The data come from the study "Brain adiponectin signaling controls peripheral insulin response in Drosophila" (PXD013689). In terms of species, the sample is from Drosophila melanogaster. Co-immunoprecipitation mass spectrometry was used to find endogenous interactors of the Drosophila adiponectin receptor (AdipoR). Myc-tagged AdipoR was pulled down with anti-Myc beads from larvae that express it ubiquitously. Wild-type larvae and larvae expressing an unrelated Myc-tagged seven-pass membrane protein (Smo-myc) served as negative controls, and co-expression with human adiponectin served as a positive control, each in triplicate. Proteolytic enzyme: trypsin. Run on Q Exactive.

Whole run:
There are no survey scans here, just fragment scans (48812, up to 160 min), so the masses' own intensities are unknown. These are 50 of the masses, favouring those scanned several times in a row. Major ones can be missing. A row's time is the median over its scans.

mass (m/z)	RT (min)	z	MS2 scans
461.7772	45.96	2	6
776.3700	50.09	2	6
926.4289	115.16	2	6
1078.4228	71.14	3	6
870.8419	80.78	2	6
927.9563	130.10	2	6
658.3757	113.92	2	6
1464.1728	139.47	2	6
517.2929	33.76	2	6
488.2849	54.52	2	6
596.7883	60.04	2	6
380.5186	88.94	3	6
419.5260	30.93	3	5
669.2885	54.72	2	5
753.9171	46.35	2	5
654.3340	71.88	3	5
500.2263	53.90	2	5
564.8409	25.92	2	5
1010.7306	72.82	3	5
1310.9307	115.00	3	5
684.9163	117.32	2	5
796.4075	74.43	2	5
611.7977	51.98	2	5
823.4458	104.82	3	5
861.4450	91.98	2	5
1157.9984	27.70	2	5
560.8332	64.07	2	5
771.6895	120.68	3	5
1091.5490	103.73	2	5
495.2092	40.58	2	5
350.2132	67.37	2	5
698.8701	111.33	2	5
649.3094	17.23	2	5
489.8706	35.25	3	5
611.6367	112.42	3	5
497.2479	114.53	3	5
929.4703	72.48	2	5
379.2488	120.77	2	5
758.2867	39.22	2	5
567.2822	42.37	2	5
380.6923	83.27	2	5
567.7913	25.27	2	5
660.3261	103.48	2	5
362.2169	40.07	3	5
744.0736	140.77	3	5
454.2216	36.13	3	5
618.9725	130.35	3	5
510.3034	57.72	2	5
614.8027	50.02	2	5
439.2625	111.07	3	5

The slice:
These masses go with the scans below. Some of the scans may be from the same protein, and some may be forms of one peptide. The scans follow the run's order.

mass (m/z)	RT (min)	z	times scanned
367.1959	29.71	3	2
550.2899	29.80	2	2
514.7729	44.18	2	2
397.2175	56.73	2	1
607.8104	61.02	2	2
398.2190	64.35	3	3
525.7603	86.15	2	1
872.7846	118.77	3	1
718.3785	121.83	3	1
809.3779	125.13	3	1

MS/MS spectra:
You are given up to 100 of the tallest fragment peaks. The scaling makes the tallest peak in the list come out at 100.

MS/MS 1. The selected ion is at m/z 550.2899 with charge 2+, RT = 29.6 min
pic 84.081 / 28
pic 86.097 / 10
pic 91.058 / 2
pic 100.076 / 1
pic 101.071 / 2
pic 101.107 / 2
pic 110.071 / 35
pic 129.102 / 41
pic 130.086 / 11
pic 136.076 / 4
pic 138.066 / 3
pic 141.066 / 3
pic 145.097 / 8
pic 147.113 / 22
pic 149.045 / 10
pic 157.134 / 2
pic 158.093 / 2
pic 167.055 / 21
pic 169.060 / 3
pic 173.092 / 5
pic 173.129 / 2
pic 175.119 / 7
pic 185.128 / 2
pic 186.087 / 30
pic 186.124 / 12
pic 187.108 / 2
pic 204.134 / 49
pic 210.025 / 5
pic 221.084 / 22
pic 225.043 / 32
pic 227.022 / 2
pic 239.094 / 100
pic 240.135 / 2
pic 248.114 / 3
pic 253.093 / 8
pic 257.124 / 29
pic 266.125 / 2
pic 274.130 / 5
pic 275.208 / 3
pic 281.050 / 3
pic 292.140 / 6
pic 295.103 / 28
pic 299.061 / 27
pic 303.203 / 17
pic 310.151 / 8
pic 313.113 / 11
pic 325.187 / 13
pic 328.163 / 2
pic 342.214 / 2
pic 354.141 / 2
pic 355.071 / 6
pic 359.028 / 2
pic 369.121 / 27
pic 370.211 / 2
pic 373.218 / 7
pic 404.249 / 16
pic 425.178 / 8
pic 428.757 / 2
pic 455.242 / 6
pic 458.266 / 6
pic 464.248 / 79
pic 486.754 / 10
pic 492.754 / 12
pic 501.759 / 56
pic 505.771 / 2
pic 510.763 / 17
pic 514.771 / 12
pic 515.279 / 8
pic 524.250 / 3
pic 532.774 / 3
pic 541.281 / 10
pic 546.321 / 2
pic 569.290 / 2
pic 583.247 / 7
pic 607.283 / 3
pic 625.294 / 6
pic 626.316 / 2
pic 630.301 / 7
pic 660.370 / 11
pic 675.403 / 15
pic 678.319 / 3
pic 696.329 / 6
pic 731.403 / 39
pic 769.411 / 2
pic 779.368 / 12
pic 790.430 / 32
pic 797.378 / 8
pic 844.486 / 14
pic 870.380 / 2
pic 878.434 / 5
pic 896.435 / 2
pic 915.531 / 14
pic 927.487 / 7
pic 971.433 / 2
First choice: ATHDGTITVGK
How sure: 0.99
From: LD46156p (CG10527, Q8MR08)
Explained peaks: 84.081 (immonium K-17), 86.097 (immonium L/I), 101.107 (immonium K), 110.071 (immonium H), 129.102 (y1-18), 130.086 (y1-17), 145.097 (a2), 147.113 (y1), 173.092 (b2), 186.124 (y2-18), 187.108 (y2-17), 204.134 (y2), 292.140 (b3-18), 303.203 (y3), 310.151 (b3), 354.141 (THD internal), 404.249 (y4), 425.178 (b4), 455.242 (y9-18(2+)), 464.248 (y9(2+)), 505.771 (y10-18(2+)), 514.771 (y10(2+)), 541.281 (parent-18(2+)), 583.247 (b6), 675.403 (y7), 678.319 (b7-18), 696.329 (b7), 779.368 (b8-18), 790.430 (y8), 797.378 (b8), 878.434 (b9-18), 927.487 (y9)
Probably mixed in: ANAIANAAEKK/2 at m/z 550.81, with 186.087 (b2), 257.124 (b3), 275.208 (y2), 370.211 (b4), 546.321 (y5), 660.370 (y6), 731.403 (y7), 844.486 (y8)

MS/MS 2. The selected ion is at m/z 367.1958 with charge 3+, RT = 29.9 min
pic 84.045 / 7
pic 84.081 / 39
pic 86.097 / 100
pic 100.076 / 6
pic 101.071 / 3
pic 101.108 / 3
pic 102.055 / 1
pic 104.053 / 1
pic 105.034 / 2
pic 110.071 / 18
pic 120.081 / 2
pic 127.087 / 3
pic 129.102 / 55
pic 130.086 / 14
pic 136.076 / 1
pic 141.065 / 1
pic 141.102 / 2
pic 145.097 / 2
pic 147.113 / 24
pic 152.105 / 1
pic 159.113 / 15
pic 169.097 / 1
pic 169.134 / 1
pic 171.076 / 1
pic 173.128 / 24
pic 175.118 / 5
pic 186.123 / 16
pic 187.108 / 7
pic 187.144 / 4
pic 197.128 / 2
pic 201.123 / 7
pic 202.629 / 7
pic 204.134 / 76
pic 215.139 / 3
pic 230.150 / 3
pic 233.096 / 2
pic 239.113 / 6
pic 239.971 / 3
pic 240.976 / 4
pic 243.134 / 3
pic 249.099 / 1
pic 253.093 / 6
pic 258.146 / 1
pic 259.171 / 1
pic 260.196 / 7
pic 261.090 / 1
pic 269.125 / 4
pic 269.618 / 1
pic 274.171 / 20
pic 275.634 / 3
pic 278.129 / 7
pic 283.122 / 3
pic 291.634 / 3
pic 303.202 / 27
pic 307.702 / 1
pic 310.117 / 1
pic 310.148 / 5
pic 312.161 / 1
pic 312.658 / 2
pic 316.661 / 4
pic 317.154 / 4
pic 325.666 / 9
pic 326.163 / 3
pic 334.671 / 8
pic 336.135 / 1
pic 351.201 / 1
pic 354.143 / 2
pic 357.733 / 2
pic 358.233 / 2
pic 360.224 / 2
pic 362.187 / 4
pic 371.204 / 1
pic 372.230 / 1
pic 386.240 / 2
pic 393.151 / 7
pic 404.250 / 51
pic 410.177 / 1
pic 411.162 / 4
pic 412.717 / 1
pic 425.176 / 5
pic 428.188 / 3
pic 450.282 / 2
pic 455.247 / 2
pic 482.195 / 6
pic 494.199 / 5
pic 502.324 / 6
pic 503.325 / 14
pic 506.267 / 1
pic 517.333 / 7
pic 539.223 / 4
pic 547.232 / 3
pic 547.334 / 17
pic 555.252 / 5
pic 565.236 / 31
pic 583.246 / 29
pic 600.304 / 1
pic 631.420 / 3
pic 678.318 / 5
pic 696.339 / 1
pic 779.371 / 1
Same neutral mass as scan 1, in a different charge state and at about the same time. Recurring here: scan 1's b3, b4, b6, y1, y2, y3 and y4.
First choice: ATHDGTITVGK
How sure: 0.99
From: LD46156p (CG10527, Q8MR08)
Explained peaks: 84.081 (immonium K-17), 86.097 (immonium L/I), 101.108 (immonium K), 110.071 (immonium H), 129.102 (y1-18), 130.086 (y1-17), 145.097 (a2), 147.113 (y1), 152.105 (y3(2+)), 173.128 (TV-28 internal), 186.123 (y2-18), 187.108 (y2-17), 187.144 (TI-28 internal), 197.128 (TI-18 internal), 201.123 (TV internal), 202.629 (y4(2+)), 204.134 (y2), 215.139 (TI internal), 239.113 (TH internal), 253.093 (HD internal), 258.146 (TVG internal), 259.171 (y5(2+)), 283.122 (b6-18(2+)), 303.202 (y3), 310.117 (HDG internal), 310.148 (b3), 354.143 (THD internal), 386.240 (y4-18), 404.250 (y4), 411.162 (THDG internal), 425.176 (b4), 455.247 (y9-18(2+)), 482.195 (b5), 517.333 (y5), 555.252 (a6), 565.236 (b6-18), 583.246 (b6), 678.318 (b7-18), 779.371 (b8-18)

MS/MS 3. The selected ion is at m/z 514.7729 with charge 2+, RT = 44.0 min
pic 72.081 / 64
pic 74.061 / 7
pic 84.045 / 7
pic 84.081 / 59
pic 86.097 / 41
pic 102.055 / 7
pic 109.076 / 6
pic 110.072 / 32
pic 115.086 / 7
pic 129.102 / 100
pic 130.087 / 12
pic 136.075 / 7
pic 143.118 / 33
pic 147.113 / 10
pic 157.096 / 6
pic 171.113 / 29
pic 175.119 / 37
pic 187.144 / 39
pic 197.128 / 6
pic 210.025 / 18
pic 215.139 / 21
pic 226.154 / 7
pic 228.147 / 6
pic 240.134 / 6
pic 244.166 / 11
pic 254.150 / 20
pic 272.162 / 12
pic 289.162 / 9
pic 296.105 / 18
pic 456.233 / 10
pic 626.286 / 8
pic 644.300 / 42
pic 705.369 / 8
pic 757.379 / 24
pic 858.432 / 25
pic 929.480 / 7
First choice: VATLEPENR
How sure: 0.99
From: peptidylprolyl isomerase (zda, Q7K3D4)
Explained peaks: 72.081 (immonium V), 74.061 (immonium T), 84.045 (immonium E-18), 86.097 (immonium L/I), 102.055 (immonium E), 143.118 (a2), 171.113 (b2), 175.119 (y1), 187.144 (TL-28 internal), 197.128 (TL-18 internal), 215.139 (TL internal), 244.166 (a3), 254.150 (b3-18), 272.162 (b3), 289.162 (y2), 456.233 (y8-18(2+)), 626.286 (y5-18), 644.300 (y5), 757.379 (y6), 858.432 (y7)

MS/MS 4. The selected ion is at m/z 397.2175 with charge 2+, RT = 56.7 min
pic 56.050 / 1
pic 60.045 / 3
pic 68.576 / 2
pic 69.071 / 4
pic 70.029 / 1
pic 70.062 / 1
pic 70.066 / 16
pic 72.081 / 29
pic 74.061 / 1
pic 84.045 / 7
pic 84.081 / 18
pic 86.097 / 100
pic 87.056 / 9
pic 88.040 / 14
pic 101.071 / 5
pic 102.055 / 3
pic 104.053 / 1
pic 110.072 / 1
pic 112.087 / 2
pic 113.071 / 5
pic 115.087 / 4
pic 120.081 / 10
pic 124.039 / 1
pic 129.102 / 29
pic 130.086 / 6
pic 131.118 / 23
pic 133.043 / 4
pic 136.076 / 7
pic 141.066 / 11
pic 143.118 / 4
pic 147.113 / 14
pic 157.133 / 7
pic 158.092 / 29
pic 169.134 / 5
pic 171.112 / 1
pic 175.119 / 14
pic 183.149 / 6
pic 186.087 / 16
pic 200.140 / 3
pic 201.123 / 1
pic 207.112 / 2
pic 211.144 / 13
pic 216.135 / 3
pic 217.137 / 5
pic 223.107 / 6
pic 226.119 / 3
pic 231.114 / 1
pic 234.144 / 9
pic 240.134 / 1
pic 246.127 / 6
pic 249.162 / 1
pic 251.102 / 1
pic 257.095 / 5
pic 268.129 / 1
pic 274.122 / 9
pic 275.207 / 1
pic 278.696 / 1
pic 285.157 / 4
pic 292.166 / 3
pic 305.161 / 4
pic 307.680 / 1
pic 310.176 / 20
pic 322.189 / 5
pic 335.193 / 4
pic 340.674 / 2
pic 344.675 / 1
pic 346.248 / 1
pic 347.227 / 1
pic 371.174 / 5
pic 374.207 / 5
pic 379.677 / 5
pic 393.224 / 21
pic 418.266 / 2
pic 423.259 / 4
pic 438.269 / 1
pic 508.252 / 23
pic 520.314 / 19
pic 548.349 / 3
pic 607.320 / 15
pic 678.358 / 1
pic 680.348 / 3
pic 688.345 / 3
First choice: AMAPYLK
How sure: 0.50
Next best: something unlisted (0.50)
From: E3 ubiquitin-protein ligase listerin (Ltn1, Q9VW09), if the peptide is right
Explained peaks: 70.066 (immonium P), 84.081 (immonium K-17), 86.097 (immonium L/I), 104.053 (immonium M), 129.102 (y1-18), 130.086 (y1-17), 136.076 (immonium Y), 147.113 (y1), 246.127 (a3), 274.122 (b3), 371.174 (b4), 374.207 (PYL internal), 423.259 (y3), 520.314 (y4)

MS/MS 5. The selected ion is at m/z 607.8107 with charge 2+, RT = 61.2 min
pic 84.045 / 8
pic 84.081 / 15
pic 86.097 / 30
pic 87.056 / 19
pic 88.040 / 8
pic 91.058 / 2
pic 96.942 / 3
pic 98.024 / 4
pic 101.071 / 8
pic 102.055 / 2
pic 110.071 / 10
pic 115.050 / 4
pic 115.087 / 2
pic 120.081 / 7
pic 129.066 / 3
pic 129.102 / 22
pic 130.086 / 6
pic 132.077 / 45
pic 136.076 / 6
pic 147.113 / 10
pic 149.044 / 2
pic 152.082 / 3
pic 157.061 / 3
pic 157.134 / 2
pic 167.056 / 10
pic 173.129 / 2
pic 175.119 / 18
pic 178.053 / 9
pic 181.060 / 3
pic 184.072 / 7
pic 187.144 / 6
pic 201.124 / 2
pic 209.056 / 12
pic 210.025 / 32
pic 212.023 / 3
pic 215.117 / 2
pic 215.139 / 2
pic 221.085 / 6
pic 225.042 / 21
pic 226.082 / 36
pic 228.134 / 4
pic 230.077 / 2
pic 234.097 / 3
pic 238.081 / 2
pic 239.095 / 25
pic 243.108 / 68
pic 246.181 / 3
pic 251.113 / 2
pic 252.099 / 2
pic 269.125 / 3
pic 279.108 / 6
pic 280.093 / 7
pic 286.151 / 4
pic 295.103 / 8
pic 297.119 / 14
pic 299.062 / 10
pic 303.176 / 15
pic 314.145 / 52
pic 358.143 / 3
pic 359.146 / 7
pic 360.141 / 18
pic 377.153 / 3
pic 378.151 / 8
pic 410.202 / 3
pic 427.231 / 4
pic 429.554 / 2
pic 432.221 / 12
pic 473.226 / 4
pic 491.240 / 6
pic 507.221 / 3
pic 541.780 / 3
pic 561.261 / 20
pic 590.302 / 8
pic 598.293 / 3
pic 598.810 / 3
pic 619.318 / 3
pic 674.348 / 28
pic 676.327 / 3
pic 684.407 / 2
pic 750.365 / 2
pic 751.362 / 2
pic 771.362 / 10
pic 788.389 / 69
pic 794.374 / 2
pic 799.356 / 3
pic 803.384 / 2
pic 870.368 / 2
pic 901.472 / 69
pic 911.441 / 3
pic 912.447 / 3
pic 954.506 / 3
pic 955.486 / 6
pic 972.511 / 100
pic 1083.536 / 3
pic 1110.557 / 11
First choice: NQALNLEEQR
How sure: 0.99
From: tyrosinase (Q27598)
Explained peaks: 84.045 (immonium E-18), 86.097 (immonium L/I), 87.056 (a1), 101.071 (immonium Q), 102.055 (immonium E), 175.119 (y1), 215.117 (a2), 226.082 (b2-17), 228.134 (LN internal), 243.108 (b2), 286.151 (a3), 297.119 (b3-17), 303.176 (y2), 314.145 (b3), 410.202 (b4-17), 427.231 (b4), 432.221 (y3), 541.780 (y9-18(2+)), 561.261 (y4), 598.810 (parent-18(2+)), 674.348 (y5), 771.362 (y6-17), 788.389 (y6), 901.472 (y7), 912.447 (b8), 954.506 (y8-18), 955.486 (y8-17), 972.511 (y8), 1083.536 (y9-17)

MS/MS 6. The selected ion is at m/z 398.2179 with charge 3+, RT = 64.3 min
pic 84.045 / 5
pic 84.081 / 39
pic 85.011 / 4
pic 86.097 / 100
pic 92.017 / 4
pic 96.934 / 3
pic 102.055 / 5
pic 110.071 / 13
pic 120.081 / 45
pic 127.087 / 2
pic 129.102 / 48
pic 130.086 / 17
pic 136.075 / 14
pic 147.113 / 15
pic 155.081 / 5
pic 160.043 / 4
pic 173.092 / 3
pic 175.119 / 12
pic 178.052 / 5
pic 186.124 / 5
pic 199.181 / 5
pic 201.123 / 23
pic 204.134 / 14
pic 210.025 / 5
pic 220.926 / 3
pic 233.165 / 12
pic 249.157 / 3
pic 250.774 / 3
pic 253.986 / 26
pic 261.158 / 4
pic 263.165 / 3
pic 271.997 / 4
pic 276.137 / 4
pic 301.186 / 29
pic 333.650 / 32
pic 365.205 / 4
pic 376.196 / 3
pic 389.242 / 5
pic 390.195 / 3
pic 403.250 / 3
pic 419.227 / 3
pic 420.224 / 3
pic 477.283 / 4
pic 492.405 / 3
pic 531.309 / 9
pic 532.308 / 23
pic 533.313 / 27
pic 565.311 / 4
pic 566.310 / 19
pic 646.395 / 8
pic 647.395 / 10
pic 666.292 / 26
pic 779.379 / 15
First choice: ARHEGDLIPGK
How sure: 0.99
From: LD46156p (CG10527, Q8MR08)
Explained peaks: 84.045 (immonium E-18), 84.081 (immonium K-17), 86.097 (immonium L/I), 102.055 (immonium E), 110.071 (immonium H), 129.102 (y1-18), 130.086 (y1-17), 147.113 (y1), 186.124 (y2-18), 204.134 (y2), 276.137 (b5(2+)), 301.186 (y3), 333.650 (b6(2+)), 365.205 (b3), 390.195 (b7(2+)), 666.292 (b6), 779.379 (b7)

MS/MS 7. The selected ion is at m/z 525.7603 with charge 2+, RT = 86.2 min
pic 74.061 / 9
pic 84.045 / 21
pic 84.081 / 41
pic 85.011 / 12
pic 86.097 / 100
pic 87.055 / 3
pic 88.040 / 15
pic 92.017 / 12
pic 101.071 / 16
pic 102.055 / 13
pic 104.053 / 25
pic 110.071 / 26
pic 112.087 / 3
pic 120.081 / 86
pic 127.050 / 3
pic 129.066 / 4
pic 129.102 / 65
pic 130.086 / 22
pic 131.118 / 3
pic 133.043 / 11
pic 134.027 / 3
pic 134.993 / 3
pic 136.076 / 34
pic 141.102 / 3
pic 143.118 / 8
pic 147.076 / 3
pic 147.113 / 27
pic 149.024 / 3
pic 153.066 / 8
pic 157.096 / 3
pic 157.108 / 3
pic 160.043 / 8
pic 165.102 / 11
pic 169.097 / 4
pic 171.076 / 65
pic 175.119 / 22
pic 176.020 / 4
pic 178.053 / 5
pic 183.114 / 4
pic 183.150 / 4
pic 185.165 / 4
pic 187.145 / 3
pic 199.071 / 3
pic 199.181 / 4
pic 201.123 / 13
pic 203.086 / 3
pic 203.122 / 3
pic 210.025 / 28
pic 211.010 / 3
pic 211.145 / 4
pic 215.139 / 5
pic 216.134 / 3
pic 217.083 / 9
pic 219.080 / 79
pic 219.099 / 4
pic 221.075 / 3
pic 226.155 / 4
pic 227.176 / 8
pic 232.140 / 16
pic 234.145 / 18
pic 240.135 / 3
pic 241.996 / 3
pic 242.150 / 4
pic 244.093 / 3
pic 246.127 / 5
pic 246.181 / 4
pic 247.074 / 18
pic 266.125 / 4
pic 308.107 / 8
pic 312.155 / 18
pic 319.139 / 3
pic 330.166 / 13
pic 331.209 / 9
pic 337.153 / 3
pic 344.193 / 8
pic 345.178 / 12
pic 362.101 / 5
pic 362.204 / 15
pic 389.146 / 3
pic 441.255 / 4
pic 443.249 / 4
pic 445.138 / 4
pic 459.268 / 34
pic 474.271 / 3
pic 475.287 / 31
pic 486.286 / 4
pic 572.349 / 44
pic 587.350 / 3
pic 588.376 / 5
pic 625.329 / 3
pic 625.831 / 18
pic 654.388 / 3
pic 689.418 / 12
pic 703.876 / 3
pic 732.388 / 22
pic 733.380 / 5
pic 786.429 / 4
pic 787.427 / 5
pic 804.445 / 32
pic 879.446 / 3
First choice: DMDTILQSK
How sure: 0.99
From: Acyl-coenzyme A oxidase (Acox3, B7Z028)
Explained peaks: 74.061 (immonium T), 84.045 (immonium Q-17), 84.081 (immonium K-17), 86.097 (immonium L/I), 88.040 (a1), 101.071 (immonium Q), 104.053 (immonium M), 129.102 (y1-18), 130.086 (y1-17), 147.113 (y1), 216.134 (y2-18), 219.080 (a2), 234.145 (y2), 247.074 (b2), 312.155 (DTI-18 internal), 330.166 (DTI internal), 344.193 (y3-18), 345.178 (y3-17), 362.101 (b3), 362.204 (y3), 443.249 (DTIL internal), 445.138 (b4-18), 475.287 (y4), 588.376 (y5), 689.418 (y6), 786.429 (y7-18), 804.445 (y7)
Probably mixed in: GDFC[+57.0215]IQVGR/2 at m/z 526.25, with 175.119 (y1), 232.140 (y2), 331.209 (y3), 459.268 (y4), 572.349 (y5), 879.446 (y7)

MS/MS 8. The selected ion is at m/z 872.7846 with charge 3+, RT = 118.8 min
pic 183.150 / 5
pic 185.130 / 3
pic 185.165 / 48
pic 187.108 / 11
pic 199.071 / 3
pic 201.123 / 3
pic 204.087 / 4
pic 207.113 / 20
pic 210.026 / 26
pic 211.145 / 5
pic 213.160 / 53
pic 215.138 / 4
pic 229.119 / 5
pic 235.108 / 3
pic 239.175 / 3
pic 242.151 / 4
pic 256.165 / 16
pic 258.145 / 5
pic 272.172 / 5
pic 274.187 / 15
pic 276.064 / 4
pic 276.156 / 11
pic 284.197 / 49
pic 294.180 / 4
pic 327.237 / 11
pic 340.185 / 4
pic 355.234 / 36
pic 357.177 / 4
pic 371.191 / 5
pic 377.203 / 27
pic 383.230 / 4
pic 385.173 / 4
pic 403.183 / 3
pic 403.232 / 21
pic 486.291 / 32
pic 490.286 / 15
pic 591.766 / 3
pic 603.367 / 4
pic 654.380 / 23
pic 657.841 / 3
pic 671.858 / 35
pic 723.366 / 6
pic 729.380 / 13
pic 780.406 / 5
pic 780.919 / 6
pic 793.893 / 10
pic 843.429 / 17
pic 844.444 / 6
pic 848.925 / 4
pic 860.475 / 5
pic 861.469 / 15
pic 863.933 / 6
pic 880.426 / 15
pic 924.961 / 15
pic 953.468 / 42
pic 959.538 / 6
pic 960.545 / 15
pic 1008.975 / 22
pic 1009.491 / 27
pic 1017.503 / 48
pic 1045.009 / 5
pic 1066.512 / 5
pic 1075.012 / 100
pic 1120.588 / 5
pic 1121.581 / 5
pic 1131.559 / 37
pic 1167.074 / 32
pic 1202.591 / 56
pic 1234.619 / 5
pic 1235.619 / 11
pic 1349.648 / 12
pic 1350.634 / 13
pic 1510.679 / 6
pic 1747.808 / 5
First choice: VLAAIDQGYVEDSSGNRIPLDEVR
How sure: 0.99
From: tyrosinase (Q27598)
Explained peaks: 183.150 (IP-28 internal), 185.130 (LA internal), 185.165 (a2), 201.123 (ID-28 internal), 211.145 (IP internal), 213.160 (b2), 229.119 (ID internal), 256.165 (LAA internal), 274.187 (y2), 284.197 (b3), 327.237 (a4), 355.234 (b4), 357.177 (IDQ internal), 371.191 (AAID internal), 403.232 (y3), 490.286 (y8-18(2+)), 671.858 (y12(2+)), 729.380 (y13(2+)), 793.893 (y14(2+)), 843.429 (y15(2+)), 924.961 (y16(2+)), 953.468 (y17(2+)), 1008.975 (y18-17(2+)), 1017.503 (y18(2+)), 1066.512 (y19-17(2+)), 1075.012 (y19(2+)), 1131.559 (y20(2+)), 1167.074 (y21(2+)), 1202.591 (y22(2+))
Probably mixed in: SFC[+57.0215]DNC[+57.0215]VEQIITEK/2 at m/z 871.89, with 235.108 (b2), 276.156 (y2), 377.203 (y3), 603.367 (y5), 860.475 (y7), 959.538 (y8)

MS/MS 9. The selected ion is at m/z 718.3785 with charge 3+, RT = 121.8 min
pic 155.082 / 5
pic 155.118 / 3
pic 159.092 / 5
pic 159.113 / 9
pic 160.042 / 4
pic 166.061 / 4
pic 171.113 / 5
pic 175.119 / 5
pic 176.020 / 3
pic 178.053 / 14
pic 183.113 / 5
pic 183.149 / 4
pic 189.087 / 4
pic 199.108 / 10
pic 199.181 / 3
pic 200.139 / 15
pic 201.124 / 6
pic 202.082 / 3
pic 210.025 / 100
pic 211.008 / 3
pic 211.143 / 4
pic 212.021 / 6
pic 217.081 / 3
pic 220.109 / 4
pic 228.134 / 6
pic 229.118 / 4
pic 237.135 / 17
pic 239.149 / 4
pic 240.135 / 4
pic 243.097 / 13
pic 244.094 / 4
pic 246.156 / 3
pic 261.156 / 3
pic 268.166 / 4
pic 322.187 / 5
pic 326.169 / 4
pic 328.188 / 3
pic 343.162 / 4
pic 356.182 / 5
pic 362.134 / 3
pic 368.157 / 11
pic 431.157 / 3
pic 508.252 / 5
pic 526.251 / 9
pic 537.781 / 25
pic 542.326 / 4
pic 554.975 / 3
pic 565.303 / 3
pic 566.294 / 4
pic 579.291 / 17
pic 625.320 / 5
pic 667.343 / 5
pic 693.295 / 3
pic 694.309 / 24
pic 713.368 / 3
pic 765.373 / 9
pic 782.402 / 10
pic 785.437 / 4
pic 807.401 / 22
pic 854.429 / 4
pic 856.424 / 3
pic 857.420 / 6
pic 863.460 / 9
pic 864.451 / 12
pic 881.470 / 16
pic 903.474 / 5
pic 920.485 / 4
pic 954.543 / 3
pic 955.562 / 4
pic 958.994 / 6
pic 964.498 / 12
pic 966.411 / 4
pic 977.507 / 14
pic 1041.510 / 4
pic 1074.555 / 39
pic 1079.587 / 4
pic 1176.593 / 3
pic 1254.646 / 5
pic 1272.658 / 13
First choice: QKPEVAEVPTPGILDAGEFR
How sure: 0.99
From: LD46156p (CG10527, Q8MR08)
Explained peaks: 175.119 (y1), 239.149 (b2-18), 240.135 (b2-17), 244.094 (DAG internal), 268.166 (PGI internal), 322.187 (y2), 326.169 (PEV internal), 508.252 (y4), 526.251 (PEVAE internal), 537.781 (y10(2+)), 565.303 (b5-17), 579.291 (y5), 625.320 (PEVAEV internal), 694.309 (y6), 765.373 (b7-17), 782.402 (b7), 807.401 (y7), 863.460 (b8-18), 864.451 (b8-17), 881.470 (b8), 920.485 (y8), 977.507 (y9), 1074.555 (y10), 1079.587 (b10), 1254.646 (y12-18), 1272.658 (y12)

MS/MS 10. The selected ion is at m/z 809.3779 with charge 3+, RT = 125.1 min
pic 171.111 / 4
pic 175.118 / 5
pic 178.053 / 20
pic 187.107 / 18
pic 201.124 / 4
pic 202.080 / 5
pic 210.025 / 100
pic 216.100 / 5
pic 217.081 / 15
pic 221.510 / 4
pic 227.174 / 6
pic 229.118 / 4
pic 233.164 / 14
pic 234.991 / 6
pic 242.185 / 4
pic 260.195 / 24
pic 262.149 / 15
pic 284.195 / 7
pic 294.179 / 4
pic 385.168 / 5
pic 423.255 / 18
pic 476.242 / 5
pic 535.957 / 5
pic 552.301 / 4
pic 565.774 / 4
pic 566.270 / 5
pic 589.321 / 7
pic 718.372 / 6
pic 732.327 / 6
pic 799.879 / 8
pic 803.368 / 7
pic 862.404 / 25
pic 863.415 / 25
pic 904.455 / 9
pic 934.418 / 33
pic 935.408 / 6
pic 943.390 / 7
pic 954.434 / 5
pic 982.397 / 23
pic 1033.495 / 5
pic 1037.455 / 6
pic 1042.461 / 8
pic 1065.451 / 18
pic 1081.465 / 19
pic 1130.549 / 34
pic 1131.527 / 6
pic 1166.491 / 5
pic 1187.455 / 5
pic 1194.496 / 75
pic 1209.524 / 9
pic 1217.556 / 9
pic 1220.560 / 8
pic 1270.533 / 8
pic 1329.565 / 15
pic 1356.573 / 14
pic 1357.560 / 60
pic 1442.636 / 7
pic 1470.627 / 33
First choice: GESLDHDDLVQSPEWEIVDSR
How sure: 0.99
From: Nicotinic acetylcholine receptor beta 3 (Dbeta3) subunit (nAChRbeta3, Q9VPQ8)
Explained peaks: 175.118 (y1), 262.149 (y2), 476.242 (y4), 565.774 (y9(2+)), 589.321 (y5), 718.372 (y6), 803.368 (parent-18(3+)), 904.455 (y7), 954.434 (y16-17(2+)), 982.397 (b9), 1033.495 (y8), 1081.465 (b10), 1130.549 (y9), 1209.524 (b11), 1217.556 (y10)

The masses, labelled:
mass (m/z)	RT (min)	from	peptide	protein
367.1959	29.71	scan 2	ATHDGTITVGK	LD46156p (Q8MR08)
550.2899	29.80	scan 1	ATHDGTITVGK	LD46156p (Q8MR08)
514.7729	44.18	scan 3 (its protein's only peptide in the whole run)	VATLEPENR	zda (rests on one peptide)
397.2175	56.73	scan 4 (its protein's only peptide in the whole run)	AMAPYLK (uncertain)	Ltn1, if the peptide is right (rests on one peptide)
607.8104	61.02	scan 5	NQALNLEEQR	tyrosinase (Q27598)
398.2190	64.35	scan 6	ARHEGDLIPGK	LD46156p (Q8MR08)
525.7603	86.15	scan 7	DMDTILQSK	Acox3
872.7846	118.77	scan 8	VLAAIDQGYVEDSSGNRIPLDEVR	tyrosinase (Q27598)
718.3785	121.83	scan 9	QKPEVAEVPTPGILDAGEFR	LD46156p (Q8MR08)
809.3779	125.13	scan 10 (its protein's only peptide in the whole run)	GESLDHDDLVQSPEWEIVDSR	nAChRbeta3 (rests on one peptide)

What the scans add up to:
- Scans 1, 2, 6 and 9: 3 peptides of LD46156p (CG10527, Q8MR08). These scans cover residues 79-98, 199-209 and 270-280 of its 308 residues.
- Scans 5 and 8: 2 peptides of tyrosinase (Q27598). These scans cover residues 318-341 and 519-528 of its 690 residues.